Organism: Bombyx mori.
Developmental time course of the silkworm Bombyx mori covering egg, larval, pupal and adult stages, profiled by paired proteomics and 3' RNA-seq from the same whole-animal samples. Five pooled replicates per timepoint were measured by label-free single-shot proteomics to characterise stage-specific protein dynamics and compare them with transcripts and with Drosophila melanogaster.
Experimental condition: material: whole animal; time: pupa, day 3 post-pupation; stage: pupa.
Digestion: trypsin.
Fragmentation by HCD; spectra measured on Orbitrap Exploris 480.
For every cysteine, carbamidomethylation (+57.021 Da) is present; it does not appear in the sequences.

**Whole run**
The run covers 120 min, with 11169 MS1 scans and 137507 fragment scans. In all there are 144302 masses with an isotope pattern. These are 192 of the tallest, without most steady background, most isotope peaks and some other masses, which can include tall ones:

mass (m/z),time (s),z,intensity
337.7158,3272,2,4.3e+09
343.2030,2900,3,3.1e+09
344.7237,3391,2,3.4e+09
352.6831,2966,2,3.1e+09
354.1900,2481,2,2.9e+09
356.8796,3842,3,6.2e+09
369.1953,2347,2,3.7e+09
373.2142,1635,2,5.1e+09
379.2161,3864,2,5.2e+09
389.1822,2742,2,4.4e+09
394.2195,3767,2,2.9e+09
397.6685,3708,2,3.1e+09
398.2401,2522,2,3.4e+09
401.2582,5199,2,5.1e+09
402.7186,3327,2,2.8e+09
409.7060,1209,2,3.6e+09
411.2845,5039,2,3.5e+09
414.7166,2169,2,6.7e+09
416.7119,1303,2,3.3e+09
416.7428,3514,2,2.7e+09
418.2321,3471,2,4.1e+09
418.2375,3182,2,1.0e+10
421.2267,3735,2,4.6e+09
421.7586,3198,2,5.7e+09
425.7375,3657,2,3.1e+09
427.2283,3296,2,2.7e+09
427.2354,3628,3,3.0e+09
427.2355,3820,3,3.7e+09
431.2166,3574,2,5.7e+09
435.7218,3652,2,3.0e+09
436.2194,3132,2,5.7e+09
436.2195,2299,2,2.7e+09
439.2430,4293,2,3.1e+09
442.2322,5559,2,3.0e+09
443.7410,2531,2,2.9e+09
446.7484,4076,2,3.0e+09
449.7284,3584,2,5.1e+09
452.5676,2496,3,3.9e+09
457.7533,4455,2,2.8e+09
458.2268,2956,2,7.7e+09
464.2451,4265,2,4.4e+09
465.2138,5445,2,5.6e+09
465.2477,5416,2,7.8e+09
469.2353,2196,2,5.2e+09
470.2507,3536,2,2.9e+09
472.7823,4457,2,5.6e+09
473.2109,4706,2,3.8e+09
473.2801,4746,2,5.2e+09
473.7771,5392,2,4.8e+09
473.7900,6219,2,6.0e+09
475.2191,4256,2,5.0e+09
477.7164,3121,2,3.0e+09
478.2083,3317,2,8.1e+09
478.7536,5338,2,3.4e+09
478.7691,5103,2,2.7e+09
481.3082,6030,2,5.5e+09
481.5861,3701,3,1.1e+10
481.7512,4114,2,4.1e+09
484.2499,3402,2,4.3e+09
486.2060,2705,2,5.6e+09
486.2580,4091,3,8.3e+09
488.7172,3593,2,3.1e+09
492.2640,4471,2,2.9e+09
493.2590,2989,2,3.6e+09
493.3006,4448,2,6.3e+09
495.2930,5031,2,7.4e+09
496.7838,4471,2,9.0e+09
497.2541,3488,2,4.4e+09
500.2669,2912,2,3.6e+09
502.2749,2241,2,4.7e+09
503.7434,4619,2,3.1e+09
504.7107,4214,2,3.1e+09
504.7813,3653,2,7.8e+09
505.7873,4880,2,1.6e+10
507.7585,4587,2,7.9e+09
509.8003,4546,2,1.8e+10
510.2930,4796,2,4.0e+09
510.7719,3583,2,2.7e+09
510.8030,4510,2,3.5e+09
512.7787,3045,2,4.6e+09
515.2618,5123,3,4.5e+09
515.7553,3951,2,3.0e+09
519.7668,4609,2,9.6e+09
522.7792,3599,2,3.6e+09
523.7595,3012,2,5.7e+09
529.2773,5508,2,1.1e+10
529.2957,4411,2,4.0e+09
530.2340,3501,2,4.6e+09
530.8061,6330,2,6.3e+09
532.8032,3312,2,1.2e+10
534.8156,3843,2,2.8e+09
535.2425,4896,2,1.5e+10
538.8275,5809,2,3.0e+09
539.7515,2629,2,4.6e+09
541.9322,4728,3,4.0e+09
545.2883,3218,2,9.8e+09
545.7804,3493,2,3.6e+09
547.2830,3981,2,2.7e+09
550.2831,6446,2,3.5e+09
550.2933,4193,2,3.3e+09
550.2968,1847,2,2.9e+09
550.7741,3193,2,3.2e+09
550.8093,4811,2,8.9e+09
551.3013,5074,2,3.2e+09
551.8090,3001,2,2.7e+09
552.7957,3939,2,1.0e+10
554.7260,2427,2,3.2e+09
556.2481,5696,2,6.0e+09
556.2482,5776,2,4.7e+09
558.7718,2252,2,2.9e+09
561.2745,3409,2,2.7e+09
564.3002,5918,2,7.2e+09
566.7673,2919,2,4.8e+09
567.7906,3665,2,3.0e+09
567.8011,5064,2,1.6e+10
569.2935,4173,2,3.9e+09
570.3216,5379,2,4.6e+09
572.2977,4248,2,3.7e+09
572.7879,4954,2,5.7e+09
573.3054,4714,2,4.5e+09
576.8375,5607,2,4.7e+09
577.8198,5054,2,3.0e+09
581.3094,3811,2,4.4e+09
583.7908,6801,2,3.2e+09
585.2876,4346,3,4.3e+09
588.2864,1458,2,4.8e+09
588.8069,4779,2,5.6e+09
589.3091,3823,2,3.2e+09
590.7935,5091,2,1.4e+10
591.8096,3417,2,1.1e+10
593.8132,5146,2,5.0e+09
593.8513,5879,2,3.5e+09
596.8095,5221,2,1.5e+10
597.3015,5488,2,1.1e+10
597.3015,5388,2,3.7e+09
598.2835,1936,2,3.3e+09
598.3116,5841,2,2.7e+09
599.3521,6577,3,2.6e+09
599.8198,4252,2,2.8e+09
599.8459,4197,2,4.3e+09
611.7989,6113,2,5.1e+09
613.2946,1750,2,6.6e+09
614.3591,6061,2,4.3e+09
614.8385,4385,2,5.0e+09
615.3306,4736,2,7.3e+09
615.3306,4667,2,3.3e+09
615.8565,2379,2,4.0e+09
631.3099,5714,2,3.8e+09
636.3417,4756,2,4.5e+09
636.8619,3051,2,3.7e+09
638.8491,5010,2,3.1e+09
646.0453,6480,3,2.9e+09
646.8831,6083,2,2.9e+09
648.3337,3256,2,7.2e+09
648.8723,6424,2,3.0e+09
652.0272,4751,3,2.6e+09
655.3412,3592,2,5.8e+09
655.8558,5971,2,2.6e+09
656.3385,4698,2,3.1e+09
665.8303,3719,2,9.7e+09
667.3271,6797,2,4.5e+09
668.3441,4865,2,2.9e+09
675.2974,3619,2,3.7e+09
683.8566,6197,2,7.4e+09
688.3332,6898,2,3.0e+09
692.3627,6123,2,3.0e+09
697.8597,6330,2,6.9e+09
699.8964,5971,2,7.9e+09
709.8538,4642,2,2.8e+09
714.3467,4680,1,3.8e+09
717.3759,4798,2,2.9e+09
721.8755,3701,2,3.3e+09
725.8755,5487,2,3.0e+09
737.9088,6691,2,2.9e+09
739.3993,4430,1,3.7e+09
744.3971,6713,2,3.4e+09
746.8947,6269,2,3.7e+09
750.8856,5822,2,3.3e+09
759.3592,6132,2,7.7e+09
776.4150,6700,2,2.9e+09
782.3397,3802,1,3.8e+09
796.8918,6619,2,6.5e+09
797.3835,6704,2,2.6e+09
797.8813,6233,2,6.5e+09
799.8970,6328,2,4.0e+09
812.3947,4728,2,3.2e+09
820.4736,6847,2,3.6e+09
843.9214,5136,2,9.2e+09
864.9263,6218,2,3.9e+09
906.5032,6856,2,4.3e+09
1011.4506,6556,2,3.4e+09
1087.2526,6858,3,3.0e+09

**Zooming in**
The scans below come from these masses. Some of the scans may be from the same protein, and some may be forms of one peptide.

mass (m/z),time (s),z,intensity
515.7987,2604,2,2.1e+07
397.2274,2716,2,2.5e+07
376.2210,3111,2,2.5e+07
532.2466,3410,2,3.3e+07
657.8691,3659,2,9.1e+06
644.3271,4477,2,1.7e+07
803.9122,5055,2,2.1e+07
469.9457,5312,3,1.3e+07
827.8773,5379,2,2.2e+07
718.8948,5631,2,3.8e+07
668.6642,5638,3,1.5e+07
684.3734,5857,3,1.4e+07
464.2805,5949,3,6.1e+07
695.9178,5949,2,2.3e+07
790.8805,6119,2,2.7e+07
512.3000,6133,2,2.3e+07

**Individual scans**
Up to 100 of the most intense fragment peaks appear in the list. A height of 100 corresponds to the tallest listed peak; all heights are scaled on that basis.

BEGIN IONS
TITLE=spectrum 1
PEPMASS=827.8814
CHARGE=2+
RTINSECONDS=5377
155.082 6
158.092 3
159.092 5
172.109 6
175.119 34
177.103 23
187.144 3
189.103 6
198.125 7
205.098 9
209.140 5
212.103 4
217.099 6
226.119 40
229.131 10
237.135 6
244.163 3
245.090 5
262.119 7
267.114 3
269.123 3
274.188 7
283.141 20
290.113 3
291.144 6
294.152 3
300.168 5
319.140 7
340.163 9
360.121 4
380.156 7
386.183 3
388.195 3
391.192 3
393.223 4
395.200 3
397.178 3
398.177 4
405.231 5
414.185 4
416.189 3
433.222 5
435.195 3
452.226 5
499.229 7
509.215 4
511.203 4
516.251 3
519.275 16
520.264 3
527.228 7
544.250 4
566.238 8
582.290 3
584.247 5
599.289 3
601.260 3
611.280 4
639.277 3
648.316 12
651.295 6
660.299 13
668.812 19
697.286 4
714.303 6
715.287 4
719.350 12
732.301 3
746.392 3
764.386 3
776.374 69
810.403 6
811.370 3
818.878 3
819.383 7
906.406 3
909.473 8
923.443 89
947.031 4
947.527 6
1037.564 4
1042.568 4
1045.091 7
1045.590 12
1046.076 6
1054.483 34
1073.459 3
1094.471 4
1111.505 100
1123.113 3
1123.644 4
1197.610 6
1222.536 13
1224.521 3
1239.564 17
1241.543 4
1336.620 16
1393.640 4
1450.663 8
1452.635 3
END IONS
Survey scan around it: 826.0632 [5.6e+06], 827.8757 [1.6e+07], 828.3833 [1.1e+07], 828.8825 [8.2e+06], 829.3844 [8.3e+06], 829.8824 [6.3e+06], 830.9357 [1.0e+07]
Peak identities: y1 +R 175.119, y2 +V 274.188, y3 +M 405.231, y4 +N 519.275, y5 +E 648.316, y6 +A 719.350, y7 +G 776.374, y8 +F 923.443, y9 +M 1054.483, y10 +G 1111.505, y11 +Q 1239.564, y12 +P 1336.620, y12^2 668.812, y13 +G 1393.640, y14 +G 1450.663, b2 +GF 205.098, b3 +G 262.119, b4 +G 319.140, b5 +P 416.189, b6 +Q 544.250, y1-NH3 158.092, y10-NH3 1094.471, y11-NH3 1222.536, y11-H2O^2 611.280, y12-NH3^2 660.299, b6-NH3 527.228, b7-NH3 584.247, b8-H2O 714.303, b8-NH3 715.287, a2 177.103, a4 291.144, precursor-H2O^2 818.878, int. GP 155.082, int. PQ-CO 198.125, int. GGP 212.103, int. PQ 226.119, int. GPQ 283.141, int. GGPQ 340.163, int. PQGM 414.185
Putative IDs:
- GFGGPQGMFGAENMVR - confident
Protein: xanthine dehydrogenase (BmXDH1, O17506)

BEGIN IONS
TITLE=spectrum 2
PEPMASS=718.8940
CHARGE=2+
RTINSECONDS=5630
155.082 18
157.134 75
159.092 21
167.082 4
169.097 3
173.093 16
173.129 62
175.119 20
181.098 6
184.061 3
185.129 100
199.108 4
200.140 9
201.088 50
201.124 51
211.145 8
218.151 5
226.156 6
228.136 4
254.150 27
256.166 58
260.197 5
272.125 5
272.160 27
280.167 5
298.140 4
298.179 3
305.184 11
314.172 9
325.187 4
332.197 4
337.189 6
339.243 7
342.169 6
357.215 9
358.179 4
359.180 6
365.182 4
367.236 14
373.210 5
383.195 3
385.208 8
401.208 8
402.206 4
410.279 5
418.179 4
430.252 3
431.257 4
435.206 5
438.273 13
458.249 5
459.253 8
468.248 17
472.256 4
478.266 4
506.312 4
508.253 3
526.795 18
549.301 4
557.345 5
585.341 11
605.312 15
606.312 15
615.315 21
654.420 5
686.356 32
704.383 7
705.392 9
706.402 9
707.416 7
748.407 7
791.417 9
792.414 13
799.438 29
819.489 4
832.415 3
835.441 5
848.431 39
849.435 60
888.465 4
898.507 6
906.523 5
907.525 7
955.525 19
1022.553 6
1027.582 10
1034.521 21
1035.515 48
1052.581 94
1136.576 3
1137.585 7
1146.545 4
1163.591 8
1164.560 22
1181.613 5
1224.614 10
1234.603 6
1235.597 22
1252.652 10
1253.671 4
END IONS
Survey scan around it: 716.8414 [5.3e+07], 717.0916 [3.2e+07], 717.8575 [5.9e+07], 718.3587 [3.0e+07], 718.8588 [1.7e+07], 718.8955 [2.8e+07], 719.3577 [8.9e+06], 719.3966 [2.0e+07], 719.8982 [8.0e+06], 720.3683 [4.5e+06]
Peak identities: y2 +AK 218.151, y3 +S 305.184, y4 +Y 468.248, y5 +F 615.315, y6 +A 686.356, y7 +I 799.438, y8 +V 898.507, y9 +G 955.525, y9^2 478.266, y10 +P 1052.581, y10^2 526.795, y11 +E 1181.613, y12 +A 1252.652, b2 +AL 185.129, b3 +A 256.166, b4 +E 385.208, y2-H2O 200.140, y2-NH3 201.124, a2 157.134, a4 357.215, int. PGV 254.150, int. AEP 298.140, int. LAE 314.172, int. IAF 332.197, int. PGVI 367.236, int. EPGV 383.195, int. PGVIA 438.273, int. PGVIAF 585.341
Putative IDs:
- ALAEPGVIAFYSAK - confident
Protein: xanthine dehydrogenase (BmXDH1, O17506)

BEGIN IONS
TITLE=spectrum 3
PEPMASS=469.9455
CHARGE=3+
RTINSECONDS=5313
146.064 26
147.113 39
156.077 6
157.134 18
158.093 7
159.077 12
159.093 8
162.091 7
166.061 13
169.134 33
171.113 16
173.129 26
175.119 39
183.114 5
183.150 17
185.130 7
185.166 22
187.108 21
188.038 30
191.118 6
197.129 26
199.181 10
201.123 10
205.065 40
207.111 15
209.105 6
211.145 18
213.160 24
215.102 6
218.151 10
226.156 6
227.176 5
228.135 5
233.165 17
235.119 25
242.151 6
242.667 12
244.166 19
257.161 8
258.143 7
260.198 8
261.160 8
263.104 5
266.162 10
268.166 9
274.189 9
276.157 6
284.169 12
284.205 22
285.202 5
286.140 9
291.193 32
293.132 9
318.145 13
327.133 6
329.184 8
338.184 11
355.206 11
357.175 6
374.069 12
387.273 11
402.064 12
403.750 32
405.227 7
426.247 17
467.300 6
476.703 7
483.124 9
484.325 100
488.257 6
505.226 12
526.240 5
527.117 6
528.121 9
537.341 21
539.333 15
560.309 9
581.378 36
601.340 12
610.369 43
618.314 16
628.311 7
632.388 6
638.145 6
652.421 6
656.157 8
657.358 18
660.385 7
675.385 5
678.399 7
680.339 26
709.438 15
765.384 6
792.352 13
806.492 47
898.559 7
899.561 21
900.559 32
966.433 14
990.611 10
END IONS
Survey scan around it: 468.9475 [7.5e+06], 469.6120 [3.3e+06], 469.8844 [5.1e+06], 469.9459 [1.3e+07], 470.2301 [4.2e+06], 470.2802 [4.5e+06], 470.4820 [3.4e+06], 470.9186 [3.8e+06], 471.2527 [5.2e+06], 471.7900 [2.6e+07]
Peak identities: y1 +K 147.113, y2 +H 284.169, y3 +A 355.206, y4 +A 426.247, y5 +L 539.333, y6 +A 610.369, y7 +V 709.438, y8 +P 806.492, y8^2 403.750, y10 +AL 990.611, b2 +GM[Oxidation] 205.065, b3 +L 318.145, b5 +VA 488.257, b6 +L 601.340, y2-H2O 266.162, y3-NH3 338.184, b6-CH4SO 537.341, int. PVA 268.166
Putative IDs:
- GM[Oxidation]LVALPVALAAHK via the M+1 peak - confident
Protein: xanthine dehydrogenase (BmXDH1, O17506)

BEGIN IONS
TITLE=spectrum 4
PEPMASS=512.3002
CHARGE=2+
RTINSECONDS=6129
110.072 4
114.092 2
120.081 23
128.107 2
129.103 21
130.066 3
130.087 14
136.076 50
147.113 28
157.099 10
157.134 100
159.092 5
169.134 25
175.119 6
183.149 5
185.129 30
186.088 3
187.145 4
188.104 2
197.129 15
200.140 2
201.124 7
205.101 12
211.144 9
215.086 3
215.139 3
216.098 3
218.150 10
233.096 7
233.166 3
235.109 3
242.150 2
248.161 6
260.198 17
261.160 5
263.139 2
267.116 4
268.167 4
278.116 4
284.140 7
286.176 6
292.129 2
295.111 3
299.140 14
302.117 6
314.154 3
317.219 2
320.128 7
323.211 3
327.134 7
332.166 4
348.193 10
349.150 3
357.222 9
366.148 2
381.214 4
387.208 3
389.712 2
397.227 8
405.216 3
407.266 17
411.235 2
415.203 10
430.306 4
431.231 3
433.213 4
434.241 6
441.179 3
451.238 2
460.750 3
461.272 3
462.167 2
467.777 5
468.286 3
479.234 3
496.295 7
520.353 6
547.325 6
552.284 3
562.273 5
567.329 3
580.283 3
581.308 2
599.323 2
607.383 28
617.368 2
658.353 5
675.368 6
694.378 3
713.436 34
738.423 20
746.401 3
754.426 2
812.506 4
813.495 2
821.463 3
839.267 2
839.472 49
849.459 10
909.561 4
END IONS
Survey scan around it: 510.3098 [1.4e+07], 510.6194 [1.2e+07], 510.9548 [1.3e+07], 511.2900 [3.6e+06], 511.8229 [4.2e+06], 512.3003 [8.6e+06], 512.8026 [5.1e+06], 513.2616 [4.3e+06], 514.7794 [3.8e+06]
Peak identities: y1 +K 147.113, y2 +L 260.198, y3 +F 407.266, y4 +L 520.353, y5 +S 607.383, y6 +M 738.423, y7 +T 839.472, b2 +AL 185.129, b3 +T 286.176, y1-H2O 129.103, y1-NH3 130.087, y7-H2O 821.463, y7-H2O^2 411.235, y8-H2O^2 467.777, b3-H2O 268.167, b6-H2O 599.323, a2 157.134, int. LT-CO 187.145, int. LT-H2O 197.129, int. SL 201.124, int. TM-CO 205.101, int. TM-H2O 215.086, int. LT 215.139, int. TM 233.096, int. LF-CO 233.166, int. LF 261.160, int. TMS-H2O 302.117, int. MSL-H2O 314.154, int. TMS 320.128, int. MSL 332.166, int. SLF 348.193, int. LTMS 433.213, int. MSLF 479.234, imm. F 120.081
Putative IDs:
- ALTMSLFLK - confident
Protein: xanthine dehydrogenase (BmXDH1, O17506)
Likely interfering peptide: IPVPWLVAK (2+), giving b2 211.144, y2 218.150, y3 317.219, y4 430.306, y6 713.436, y7 812.506, y8 909.561

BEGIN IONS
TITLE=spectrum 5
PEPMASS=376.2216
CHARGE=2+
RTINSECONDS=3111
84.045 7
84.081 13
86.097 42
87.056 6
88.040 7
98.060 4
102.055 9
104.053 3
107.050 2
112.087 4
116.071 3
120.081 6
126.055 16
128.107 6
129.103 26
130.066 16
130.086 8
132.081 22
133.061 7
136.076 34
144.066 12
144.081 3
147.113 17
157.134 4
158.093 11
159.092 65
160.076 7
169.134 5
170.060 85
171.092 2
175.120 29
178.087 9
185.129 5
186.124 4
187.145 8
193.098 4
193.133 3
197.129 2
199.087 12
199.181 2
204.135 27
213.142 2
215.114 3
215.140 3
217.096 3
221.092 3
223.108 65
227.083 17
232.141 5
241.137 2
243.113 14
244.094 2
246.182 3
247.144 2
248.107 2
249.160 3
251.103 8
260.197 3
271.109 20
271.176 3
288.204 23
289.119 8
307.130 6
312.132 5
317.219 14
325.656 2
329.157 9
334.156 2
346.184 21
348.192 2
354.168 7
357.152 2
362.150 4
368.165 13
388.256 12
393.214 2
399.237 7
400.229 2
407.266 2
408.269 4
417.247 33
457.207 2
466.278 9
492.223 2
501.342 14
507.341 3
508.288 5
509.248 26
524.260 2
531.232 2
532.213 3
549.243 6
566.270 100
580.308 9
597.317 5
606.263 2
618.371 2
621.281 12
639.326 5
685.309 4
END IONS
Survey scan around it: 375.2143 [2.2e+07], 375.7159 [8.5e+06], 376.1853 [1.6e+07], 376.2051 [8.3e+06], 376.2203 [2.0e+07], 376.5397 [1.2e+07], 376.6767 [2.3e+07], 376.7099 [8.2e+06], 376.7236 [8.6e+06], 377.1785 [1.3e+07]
Peak identities: y1 +K 147.113, y2 +G 204.135, y3 +I 317.219, y4 +A 388.256, y5 +L 501.342, b2 +SY 251.103, y1-H2O 129.103, y1-NH3 130.086, y2-H2O 186.124, a2 223.108, int. YLA 348.192, imm. K-NH3 84.081, imm. L/I 86.097, imm. Y 136.076
Putative IDs:
- SYLAIGK - confident
Protein: xanthine dehydrogenase (BmXDH1, O17506)

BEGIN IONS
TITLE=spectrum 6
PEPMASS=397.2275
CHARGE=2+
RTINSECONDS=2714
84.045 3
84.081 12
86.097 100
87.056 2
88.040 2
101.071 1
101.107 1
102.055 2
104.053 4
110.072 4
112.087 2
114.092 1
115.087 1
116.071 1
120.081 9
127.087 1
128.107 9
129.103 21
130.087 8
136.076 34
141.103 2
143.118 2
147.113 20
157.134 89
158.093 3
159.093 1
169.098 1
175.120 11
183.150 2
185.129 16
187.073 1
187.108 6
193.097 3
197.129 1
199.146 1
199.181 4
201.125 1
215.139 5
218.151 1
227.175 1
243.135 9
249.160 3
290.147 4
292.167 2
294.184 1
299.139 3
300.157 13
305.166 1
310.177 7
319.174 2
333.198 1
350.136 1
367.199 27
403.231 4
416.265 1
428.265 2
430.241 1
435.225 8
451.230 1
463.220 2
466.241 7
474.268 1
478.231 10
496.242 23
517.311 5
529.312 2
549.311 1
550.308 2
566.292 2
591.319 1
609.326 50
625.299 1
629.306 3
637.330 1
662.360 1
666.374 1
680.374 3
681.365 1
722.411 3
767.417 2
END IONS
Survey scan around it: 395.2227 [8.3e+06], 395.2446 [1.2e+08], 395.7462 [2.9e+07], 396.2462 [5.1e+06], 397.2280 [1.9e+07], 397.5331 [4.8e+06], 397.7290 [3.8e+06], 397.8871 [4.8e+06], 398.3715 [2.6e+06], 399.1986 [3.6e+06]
Peak identities: y1 +K 147.113, y2 +Y 310.177, y3 +G 367.199, y4 +E 496.242, y5 +I 609.326, y5^2 305.166, y6 +I 722.411, b2 +AI 185.129, y1-H2O 129.103, y1-NH3 130.087, y2-H2O 292.167, y4-H2O 478.231, y5-H2O 591.319, a2 157.134, int. EG 187.073, int. II-CO 199.181, int. IE-CO 215.139, int. II 227.175, int. IE 243.135, int. IEG 300.157, int. EGY 350.136, int. IEGY 463.220, imm. E-H2O 84.045, imm. K-NH3 84.081, imm. L/I 86.097, imm. K 101.107, imm. E 102.055, imm. Y 136.076
Putative IDs:
- AIIEGYK - probable
Protein: xanthine dehydrogenase (BmXDH1, O17506)
Likely interfering peptide: DVPITHTGPVR (3+), giving y1 175.120, y4 428.265, y5 529.312, y6 666.374, y7 767.417

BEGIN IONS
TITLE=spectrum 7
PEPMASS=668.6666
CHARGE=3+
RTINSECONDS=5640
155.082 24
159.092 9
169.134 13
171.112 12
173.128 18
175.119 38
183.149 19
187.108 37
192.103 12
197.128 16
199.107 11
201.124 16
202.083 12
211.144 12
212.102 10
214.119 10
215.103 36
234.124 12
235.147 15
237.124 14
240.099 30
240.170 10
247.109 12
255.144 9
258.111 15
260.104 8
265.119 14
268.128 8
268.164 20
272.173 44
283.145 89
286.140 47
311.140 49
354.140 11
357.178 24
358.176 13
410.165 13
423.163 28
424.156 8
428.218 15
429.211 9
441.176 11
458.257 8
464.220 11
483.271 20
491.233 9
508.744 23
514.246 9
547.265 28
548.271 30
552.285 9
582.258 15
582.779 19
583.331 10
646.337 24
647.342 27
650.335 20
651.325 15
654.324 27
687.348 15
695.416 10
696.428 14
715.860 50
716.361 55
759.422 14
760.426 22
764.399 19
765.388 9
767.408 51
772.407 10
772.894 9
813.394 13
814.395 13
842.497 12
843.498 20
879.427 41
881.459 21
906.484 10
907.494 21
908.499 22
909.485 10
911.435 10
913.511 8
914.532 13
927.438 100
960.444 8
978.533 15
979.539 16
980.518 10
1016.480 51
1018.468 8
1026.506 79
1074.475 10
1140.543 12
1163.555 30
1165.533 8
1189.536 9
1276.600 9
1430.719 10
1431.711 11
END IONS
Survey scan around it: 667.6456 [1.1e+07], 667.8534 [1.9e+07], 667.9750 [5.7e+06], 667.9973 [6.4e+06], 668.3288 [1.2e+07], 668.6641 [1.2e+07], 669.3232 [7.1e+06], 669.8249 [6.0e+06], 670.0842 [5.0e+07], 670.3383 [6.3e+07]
Peak identities: y1 +R 175.119, y6 764.399, y7 +D 879.427, y8 +H 1016.480, y8^2 508.744, y9 +F 1163.555, y11^2 +PI 687.348, y12 +G 1430.719, y12^2 715.860, y13^2 +I 772.407, b2 +EQ 258.111, b2-H2O 240.099, b3-H2O 354.140, b4-H2O 441.176, y12^2 isotope 716.361, y12 isotope 1431.711
Putative IDs:
- EQNSIGPIFHDEELFAR via the M+2 peak - confident
Protein: xanthine dehydrogenase (BmXDH1, O17506)

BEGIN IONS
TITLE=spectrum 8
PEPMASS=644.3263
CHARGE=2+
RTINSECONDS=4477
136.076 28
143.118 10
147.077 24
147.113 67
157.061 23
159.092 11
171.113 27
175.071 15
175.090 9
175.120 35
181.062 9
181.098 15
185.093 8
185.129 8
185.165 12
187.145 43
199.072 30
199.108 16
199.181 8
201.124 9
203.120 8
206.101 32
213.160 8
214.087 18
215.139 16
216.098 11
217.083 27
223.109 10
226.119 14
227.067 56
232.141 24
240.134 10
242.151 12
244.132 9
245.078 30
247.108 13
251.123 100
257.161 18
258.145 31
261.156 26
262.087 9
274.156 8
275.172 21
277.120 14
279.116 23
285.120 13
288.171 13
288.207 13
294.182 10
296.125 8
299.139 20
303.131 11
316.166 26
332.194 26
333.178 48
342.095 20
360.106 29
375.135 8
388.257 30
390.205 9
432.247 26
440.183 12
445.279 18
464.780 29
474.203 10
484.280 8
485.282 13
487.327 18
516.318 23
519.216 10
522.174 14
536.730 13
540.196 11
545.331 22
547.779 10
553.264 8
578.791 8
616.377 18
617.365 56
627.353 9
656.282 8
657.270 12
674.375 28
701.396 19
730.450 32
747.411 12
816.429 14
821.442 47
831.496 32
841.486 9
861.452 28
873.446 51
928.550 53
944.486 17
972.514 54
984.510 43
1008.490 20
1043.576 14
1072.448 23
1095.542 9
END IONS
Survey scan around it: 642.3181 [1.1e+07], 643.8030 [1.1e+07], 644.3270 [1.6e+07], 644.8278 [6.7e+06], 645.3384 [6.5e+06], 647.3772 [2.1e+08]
Peak identities: y1 +K 147.113, y3 +GE 333.178, y4 +V 432.247, y5 +L 545.331, y6 +E 674.375, y7 +F 821.442, y8 +Y 984.510, b2 +SS 175.071, b3 +Q 303.131, y2-H2O 258.145, y9-NH3 1095.542, y9-H2O^2 547.779, b2-H2O 157.061, b3-H2O 285.120, a2 147.077, int. FEL 390.205, int. YFE 440.183, int. YFEL 553.264, imm. Y 136.076
Putative IDs:
- SSQYFELVGEK via the M+1 peak - probable
Protein: xanthine dehydrogenase (BmXDH1, O17506)

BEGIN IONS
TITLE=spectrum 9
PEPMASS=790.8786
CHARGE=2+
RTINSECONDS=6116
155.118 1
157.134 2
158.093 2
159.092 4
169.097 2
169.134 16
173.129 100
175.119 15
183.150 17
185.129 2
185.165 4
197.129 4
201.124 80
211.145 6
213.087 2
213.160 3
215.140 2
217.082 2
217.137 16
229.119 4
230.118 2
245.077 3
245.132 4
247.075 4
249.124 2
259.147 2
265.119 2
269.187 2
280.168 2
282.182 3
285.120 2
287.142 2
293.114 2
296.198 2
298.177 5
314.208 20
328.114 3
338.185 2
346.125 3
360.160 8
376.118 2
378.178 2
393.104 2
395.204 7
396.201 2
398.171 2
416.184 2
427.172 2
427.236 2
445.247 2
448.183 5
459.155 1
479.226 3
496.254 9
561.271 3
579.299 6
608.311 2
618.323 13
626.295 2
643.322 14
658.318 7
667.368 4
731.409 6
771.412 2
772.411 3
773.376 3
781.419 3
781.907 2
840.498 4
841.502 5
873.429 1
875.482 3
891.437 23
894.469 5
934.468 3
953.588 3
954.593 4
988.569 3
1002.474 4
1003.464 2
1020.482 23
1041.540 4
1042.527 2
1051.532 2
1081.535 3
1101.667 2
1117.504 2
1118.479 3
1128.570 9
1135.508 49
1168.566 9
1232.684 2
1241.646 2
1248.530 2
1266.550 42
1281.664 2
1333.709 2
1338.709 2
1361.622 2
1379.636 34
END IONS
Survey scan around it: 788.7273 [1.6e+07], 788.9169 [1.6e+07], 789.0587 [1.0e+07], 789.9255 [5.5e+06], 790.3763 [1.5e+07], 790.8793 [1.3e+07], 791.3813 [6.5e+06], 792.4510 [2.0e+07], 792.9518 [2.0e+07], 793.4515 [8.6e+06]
Peak identities: y1 +R 175.119, y2 +Y 338.185, y3 +G 395.204, y4 +T 496.254, y5 +F 643.322, y7 +TF 891.437, y8 +E 1020.482, y9 +D 1135.508, y10 +M 1266.550, y11 +L 1379.636, b2 +TV 201.124, b3 +L 314.208, b4 +M 445.247, y1-NH3 158.093, y3-NH3 378.178, y4-NH3 479.226, y5-NH3 626.295, y7-H2O 873.429, y8-H2O 1002.474, y9-H2O 1117.504, y9-NH3 1118.479, y10-H2O 1248.530, y11-H2O 1361.622, b3-H2O 296.198, b4-H2O 427.236, a2 173.129, int. VL-CO 185.165, int. VL 213.160, int. DE-CO 217.082, int. LM-CO 217.137, int. DE 245.077, int. LM 245.132, int. MD 247.075, int. TF 249.124, int. DET-H2O 328.114, int. DET 346.125, int. LMD 360.160, int. MDE 376.118
Putative IDs:
- TVLMDETFFTGYR via the M+1 peak - confident
Protein: xanthine dehydrogenase (BmXDH1, O17506)

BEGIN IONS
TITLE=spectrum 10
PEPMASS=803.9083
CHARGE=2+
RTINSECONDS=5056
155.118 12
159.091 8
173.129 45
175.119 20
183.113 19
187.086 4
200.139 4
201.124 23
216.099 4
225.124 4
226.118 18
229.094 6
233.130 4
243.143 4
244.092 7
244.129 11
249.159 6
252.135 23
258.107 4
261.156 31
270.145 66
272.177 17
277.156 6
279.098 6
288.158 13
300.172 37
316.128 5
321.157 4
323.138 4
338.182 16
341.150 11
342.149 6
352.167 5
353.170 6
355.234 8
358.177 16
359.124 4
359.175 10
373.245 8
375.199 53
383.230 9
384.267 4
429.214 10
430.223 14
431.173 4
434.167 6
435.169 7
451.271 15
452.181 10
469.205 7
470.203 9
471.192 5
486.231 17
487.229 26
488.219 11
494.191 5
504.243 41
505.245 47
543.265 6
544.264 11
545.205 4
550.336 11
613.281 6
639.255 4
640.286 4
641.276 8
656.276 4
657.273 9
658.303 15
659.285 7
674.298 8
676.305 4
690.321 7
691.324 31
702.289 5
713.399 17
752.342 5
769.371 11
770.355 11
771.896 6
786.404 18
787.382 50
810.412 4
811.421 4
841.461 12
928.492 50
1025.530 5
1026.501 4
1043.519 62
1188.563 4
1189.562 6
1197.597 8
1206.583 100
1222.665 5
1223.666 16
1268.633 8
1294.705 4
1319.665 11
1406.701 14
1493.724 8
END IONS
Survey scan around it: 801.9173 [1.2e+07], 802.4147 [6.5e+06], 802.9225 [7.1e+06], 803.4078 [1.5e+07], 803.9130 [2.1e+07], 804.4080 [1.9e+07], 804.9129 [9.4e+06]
Peak identities: y1 +R 175.119, y2 +Y 338.182, y3 +I 451.271, y4 +V 550.336, y5 +Y 713.399, y6 +Q 841.461, y7 +S 928.492, y8 +D 1043.519, y9 +Y 1206.583, y10 +I 1319.665, y11 +S 1406.701, y12 +S 1493.724, b2 +LS 201.124, b3 +S 288.158, y2-NH3 321.157, y8-NH3 1026.501, y9-H2O 1188.563, y9-NH3 1189.562, b2-H2O 183.113, b3-H2O 270.145, b4-H2O 383.230, a2 173.129, int. YDSQ 494.191
Putative IDs:
- LSSIYDSQYVIYR - confident
Protein: xanthine dehydrogenase (BmXDH1, O17506)

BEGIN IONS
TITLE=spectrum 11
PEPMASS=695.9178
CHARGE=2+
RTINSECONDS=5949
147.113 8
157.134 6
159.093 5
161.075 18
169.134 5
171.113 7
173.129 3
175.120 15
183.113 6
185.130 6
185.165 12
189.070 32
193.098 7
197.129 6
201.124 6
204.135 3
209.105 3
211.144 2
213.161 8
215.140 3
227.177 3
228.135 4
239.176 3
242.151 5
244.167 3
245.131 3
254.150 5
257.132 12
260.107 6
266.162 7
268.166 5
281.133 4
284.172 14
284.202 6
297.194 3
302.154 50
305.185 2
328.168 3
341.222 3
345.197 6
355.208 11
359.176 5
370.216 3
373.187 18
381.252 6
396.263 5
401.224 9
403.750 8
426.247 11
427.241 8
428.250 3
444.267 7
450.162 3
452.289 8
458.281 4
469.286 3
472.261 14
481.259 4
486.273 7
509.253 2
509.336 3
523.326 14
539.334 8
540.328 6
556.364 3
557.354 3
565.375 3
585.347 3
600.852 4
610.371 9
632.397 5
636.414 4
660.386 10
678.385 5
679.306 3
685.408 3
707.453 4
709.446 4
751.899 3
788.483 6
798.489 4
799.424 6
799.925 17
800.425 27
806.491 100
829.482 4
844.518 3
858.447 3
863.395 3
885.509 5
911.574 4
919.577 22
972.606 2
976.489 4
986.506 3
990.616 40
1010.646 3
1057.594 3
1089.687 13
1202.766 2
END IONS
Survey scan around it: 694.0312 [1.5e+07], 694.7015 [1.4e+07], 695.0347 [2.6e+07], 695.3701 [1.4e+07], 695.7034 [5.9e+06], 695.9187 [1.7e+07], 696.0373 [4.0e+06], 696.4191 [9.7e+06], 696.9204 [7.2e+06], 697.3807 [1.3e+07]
Peak identities: y1 +K 147.113, y2 +H 284.172, y3 +A 355.208, y4 +A 426.247, y5 +L 539.334, y6 +A 610.371, y7 +V 709.446, y8 +P 806.491, y8^2 403.750, y9 +L 919.577, y10 +A 990.616, y11 +V 1089.687, y12 +L 1202.766, b2 +GM 189.070, b3 +L 302.154, b4 +V 401.224, b5 +A 472.261, b6 +L 585.347, y2-H2O 266.162, a2 161.075, a5 444.267, a6 557.354, int. AL-CO 157.134, int. PV-CO 169.134, int. VA 171.113, int. AL 185.130, int. LV-CO 185.165, int. PV 197.129, int. AH 209.105, int. LP 211.144, int. LV 213.161, int. ML 245.131, int. PVA 268.166, int. VALP 381.252, int. PVALA 452.289, int. PVALAA 523.326
Putative IDs:
- GMLVALPVALAAHK - confident
Protein: xanthine dehydrogenase (BmXDH1, O17506)

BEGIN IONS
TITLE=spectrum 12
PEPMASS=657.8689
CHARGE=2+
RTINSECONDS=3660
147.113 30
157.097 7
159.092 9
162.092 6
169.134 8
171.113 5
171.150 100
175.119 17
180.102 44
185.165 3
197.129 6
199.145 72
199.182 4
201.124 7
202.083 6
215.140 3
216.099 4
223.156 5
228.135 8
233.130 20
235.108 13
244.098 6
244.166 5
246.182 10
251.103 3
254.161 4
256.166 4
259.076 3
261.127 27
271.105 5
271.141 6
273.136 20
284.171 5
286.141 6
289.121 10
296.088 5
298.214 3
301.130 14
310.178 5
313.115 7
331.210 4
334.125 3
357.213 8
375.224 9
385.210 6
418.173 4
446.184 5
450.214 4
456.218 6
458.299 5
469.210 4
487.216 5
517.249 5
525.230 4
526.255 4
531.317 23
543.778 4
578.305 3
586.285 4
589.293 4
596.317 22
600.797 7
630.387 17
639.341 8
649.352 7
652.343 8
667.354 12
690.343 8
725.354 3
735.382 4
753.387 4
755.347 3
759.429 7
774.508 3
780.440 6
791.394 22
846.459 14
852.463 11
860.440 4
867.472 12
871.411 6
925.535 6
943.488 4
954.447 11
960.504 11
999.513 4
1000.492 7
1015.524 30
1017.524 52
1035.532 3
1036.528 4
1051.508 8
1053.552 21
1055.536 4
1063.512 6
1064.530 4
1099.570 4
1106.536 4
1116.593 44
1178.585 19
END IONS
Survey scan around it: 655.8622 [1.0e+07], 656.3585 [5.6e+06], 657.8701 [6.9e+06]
Peak identities: y1 +K 147.113, y2 +V 246.182, y3 +E 375.224, y5 +GV 531.317, y6 +V 630.387, y7 +E 759.429, y8 +S 846.459, y9 +N 960.504, y10 +G 1017.524, y11 +V 1116.593, b2 +VV 199.145, b3 +V 298.214, y3-H2O 357.213, y10-H2O 999.513, y10-NH3 1000.492, y11-NH3 1099.570, a2 171.150, precursor-NH3^2 649.352, int. VG 157.097, int. NS 202.083, int. VVG 256.166, int. VGN 271.141, int. EVG 286.141, int. EVGV 385.210
Putative IDs:
- VVVGNSEVGVEVK - confident
Protein: xanthine dehydrogenase (BmXDH1, O17506)
Likely interfering peptide: HYYSISINYR (2+), giving y1 175.119, b2 301.130, y5 652.343, y7 852.463, y8 1015.524, y9 1178.585

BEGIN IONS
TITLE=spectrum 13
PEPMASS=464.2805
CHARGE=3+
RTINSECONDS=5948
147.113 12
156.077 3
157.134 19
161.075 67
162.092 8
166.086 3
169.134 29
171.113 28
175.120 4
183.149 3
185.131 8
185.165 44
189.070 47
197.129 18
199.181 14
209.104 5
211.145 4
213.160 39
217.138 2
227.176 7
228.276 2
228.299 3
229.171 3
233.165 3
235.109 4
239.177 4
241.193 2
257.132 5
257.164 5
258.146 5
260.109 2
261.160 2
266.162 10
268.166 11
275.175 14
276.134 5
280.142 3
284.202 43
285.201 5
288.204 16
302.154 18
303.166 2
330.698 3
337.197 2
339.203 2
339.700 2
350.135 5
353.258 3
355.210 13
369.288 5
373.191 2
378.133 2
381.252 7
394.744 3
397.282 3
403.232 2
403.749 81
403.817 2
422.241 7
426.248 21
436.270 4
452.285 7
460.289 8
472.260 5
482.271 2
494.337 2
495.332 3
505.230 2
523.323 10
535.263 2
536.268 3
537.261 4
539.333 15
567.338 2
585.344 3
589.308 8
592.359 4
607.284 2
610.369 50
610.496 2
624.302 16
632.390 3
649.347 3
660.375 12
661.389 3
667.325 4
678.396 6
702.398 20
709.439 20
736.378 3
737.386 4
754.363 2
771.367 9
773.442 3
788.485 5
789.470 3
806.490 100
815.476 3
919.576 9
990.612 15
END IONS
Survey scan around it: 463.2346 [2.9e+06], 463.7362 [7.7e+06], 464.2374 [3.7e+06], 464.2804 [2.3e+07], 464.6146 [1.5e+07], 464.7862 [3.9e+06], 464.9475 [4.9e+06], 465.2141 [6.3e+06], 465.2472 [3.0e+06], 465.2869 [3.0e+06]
Same neutral mass as scan 11, at another charge and at about the same time. The peaks in common include scan 11's y4, y5, y6, y7, y8, y8^2, y9 and y10.
Peak identities: y1 +K 147.113, y3 +AH 355.210, y4 +A 426.248, y5 +L 539.333, y6 +A 610.369, y7 +V 709.439, y8 +P 806.490, y8^2 403.749, y9 +L 919.576, y9^2 460.289, y10 +A 990.612, b2 +GM 189.070, b3 +L 302.154, b5 +VA 472.260, b6 +L 585.344, y2-H2O 266.162, y3-H2O 337.197, y8-NH3 789.470, b6-H2O 567.338, a2 161.075, int. AL-CO 157.134, int. PV-CO 169.134, int. VA 171.113, int. LP-CO 183.149, int. AL 185.131, int. LV-CO 185.165, int. PV 197.129, int. AH 209.104, int. LP 211.145, int. LV 213.160, int. PVA 268.166, int. AAH 280.142, int. VALP 381.252, int. LVAL 397.282, int. PVALA 452.285, int. PVALAA 523.323
Putative IDs:
- GMLVALPVALAAHK - confident
Protein: xanthine dehydrogenase (BmXDH1, O17506)

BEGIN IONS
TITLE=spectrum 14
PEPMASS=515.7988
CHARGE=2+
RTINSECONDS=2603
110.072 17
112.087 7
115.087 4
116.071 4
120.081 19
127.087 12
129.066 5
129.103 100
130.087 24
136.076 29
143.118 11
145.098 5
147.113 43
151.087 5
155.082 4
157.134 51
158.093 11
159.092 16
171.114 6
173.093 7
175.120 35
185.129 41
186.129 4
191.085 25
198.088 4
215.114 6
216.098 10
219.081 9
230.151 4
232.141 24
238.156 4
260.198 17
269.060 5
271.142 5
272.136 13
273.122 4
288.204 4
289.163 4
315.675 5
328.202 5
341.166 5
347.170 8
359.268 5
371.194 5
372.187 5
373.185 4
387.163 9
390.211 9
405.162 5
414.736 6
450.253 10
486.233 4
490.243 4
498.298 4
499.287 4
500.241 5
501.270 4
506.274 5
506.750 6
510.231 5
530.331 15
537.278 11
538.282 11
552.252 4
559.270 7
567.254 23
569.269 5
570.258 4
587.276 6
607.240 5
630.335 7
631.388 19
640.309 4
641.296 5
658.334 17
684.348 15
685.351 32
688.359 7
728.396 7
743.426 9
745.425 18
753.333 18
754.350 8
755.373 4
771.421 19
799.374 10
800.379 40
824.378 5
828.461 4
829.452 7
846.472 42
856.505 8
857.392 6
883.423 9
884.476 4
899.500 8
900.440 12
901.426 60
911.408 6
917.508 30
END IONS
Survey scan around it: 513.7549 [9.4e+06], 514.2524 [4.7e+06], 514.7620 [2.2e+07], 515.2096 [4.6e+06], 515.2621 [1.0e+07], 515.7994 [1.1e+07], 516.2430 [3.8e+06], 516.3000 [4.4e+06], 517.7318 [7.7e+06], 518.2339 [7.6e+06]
Peak identities: y1 +K 147.113, y2 +L 260.198, y3 +V 359.268, y5 +GN 530.331, y7 +NT 745.425, y8 +T 846.472, y9 +A 917.508, b2 +IA 185.129, b5 +TNT 501.270, y1-H2O 129.103, y1-NH3 130.087, y7-NH3 728.396, y8-H2O 828.461, y8-NH3 829.452, y8-H2O^2 414.736, y9-H2O 899.500, y9-H2O^2 450.253, a2 157.134, int. GNV 271.142, int. NTG 273.122, int. TGNV 372.187, int. NTGN 387.163
Putative IDs:
- IATNTGNVLK - confident
Protein: xanthine dehydrogenase (BmXDH1, O17506)
Likely interfering peptide: KTDFFTGGR (2+), giving y1 175.120, b2 230.151, y2 232.141, y3 289.163, y4 390.211, y5 537.278, y6 684.348, y7 799.374

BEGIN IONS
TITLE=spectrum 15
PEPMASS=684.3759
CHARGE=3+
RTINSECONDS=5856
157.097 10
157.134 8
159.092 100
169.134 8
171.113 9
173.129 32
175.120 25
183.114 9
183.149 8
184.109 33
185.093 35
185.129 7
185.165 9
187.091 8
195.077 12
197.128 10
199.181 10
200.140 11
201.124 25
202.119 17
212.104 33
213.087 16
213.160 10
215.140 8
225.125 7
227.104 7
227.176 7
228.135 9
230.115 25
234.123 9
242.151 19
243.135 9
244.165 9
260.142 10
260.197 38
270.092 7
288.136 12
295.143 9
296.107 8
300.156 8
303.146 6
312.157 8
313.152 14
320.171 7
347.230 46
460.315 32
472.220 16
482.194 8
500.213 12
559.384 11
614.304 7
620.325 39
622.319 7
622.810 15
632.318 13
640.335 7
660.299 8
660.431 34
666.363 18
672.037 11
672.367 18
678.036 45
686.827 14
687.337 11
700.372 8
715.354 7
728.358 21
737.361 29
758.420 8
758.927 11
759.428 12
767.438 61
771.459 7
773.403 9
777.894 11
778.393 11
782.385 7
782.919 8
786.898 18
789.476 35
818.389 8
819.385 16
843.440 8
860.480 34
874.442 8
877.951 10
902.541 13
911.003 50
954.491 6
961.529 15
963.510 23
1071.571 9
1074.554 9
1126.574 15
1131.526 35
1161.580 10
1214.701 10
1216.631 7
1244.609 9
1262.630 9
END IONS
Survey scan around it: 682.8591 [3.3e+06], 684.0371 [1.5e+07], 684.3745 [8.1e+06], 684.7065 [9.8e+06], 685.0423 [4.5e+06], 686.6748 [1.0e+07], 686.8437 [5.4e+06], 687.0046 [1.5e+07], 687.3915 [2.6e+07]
Peak identities: y2 +LK 260.197, y3 +S 347.230, y4 +L 460.315, y5 +V 559.384, y6 +T 660.431, y7 +E 789.476, y11 1214.701, y13^2 +YR 767.438, y14^2 +W 860.480, y15^2 +T 911.003, y16^2 +T 961.529, b2 +QT 230.115, y7-H2O 771.459, y13-NH3^2 758.927, b2-H2O 212.104, b2-NH3 213.087, b3-H2O 313.152, b4-NH3 500.213, b6-NH3 819.385, b9-NH3 1131.526, b10-NH3 1244.609, b10-H2O^2 622.319, b10-NH3^2 622.810, b11-NH3^2 687.337, b12-H2O^2 737.361, b13-H2O^2 786.898, b14-H2O^2 843.440, a2 202.119, precursor-H2O^3 678.036, int. TV-CO 173.129, int. TV-H2O 183.114, int. VL-CO 185.165, int. NI-CO 200.140, int. TV 201.124, int. VL 213.160, int. IE-CO 215.140, int. IE-H2O 225.125, int. NI 228.135, int. IE 243.135, int. TW-CO 260.142, int. TW 288.136, int. YR 320.171, imm. W 159.092, y13-NH3^2 isotope 759.428
Putative IDs:
- QTTWYRPTNIETVLSLK via the M+1 peak - confident
Protein: xanthine dehydrogenase (BmXDH1, O17506)

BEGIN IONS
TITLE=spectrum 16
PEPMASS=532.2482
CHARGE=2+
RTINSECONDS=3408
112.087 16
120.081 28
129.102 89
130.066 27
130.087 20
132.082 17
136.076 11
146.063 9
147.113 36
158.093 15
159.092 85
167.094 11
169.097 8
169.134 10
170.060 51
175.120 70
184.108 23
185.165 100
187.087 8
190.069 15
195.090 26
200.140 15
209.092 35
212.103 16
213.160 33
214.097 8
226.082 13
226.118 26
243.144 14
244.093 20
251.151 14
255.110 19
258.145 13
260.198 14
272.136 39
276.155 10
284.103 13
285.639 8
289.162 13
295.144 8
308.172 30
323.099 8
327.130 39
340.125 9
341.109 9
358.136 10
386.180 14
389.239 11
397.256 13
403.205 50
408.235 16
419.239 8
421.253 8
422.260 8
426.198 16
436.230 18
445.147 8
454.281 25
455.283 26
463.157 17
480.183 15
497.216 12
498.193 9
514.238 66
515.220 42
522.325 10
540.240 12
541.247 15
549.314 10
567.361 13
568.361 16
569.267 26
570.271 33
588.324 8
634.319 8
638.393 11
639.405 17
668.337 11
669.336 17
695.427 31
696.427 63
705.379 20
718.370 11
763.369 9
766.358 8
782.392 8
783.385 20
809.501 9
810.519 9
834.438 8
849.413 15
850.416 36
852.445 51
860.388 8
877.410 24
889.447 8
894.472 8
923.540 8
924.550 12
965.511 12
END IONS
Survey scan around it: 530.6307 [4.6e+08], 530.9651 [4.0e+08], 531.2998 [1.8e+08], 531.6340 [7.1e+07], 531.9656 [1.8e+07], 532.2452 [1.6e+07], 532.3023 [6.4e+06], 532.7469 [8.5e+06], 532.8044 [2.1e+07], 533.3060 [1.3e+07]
Peak identities: y1 +K 147.113, y2 +E 276.155, y3 +L 389.239, y5 +NM 634.319, y6 +E 763.369, y7 +N 877.410, y1-H2O 129.102, y1-NH3 130.087, y2-H2O 258.145, y7-NH3 860.388, b2-NH3 284.103, imm. W 159.092
Putative IDs:
- WNENMLEK - probable
Protein: xanthine dehydrogenase (BmXDH1, O17506)

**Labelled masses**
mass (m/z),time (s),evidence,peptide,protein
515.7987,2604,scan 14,IATNTGNVLK,BmXDH1
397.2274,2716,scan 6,AIIEGYK,BmXDH1
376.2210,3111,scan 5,SYLAIGK,BmXDH1
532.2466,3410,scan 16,WNENMLEK,BmXDH1
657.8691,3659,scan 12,VVVGNSEVGVEVK,BmXDH1
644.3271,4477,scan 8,SSQYFELVGEK via the M+1 peak,BmXDH1
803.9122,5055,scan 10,LSSIYDSQYVIYR,BmXDH1
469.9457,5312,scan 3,GM[Oxidation]LVALPVALAAHK via the M+1 peak,BmXDH1
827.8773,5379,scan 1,GFGGPQGMFGAENMVR,BmXDH1
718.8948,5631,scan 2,ALAEPGVIAFYSAK,BmXDH1
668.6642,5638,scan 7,EQNSIGPIFHDEELFAR via the M+2 peak,BmXDH1
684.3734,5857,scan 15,QTTWYRPTNIETVLSLK via the M+1 peak,BmXDH1
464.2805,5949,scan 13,GMLVALPVALAAHK,BmXDH1
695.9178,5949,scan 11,GMLVALPVALAAHK,BmXDH1
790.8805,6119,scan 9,TVLMDETFFTGYR via the M+1 peak,BmXDH1
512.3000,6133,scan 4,ALTMSLFLK,BmXDH1

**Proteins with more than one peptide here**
- Scans 1, 2, 3, 4, 5, 6, 7, 8, 9, 10, 11, 12, 13, 14, 15 and 16: 14 peptides of xanthine dehydrogenase (BmXDH1, O17506). These scans cover residues 166-172, 240-252, 255-271, 279-291, 405-417, 488-497, 501-508, 533-548, 578-588, 647-660, 665-681, 832-845 and 940-955 of its 1356 residues.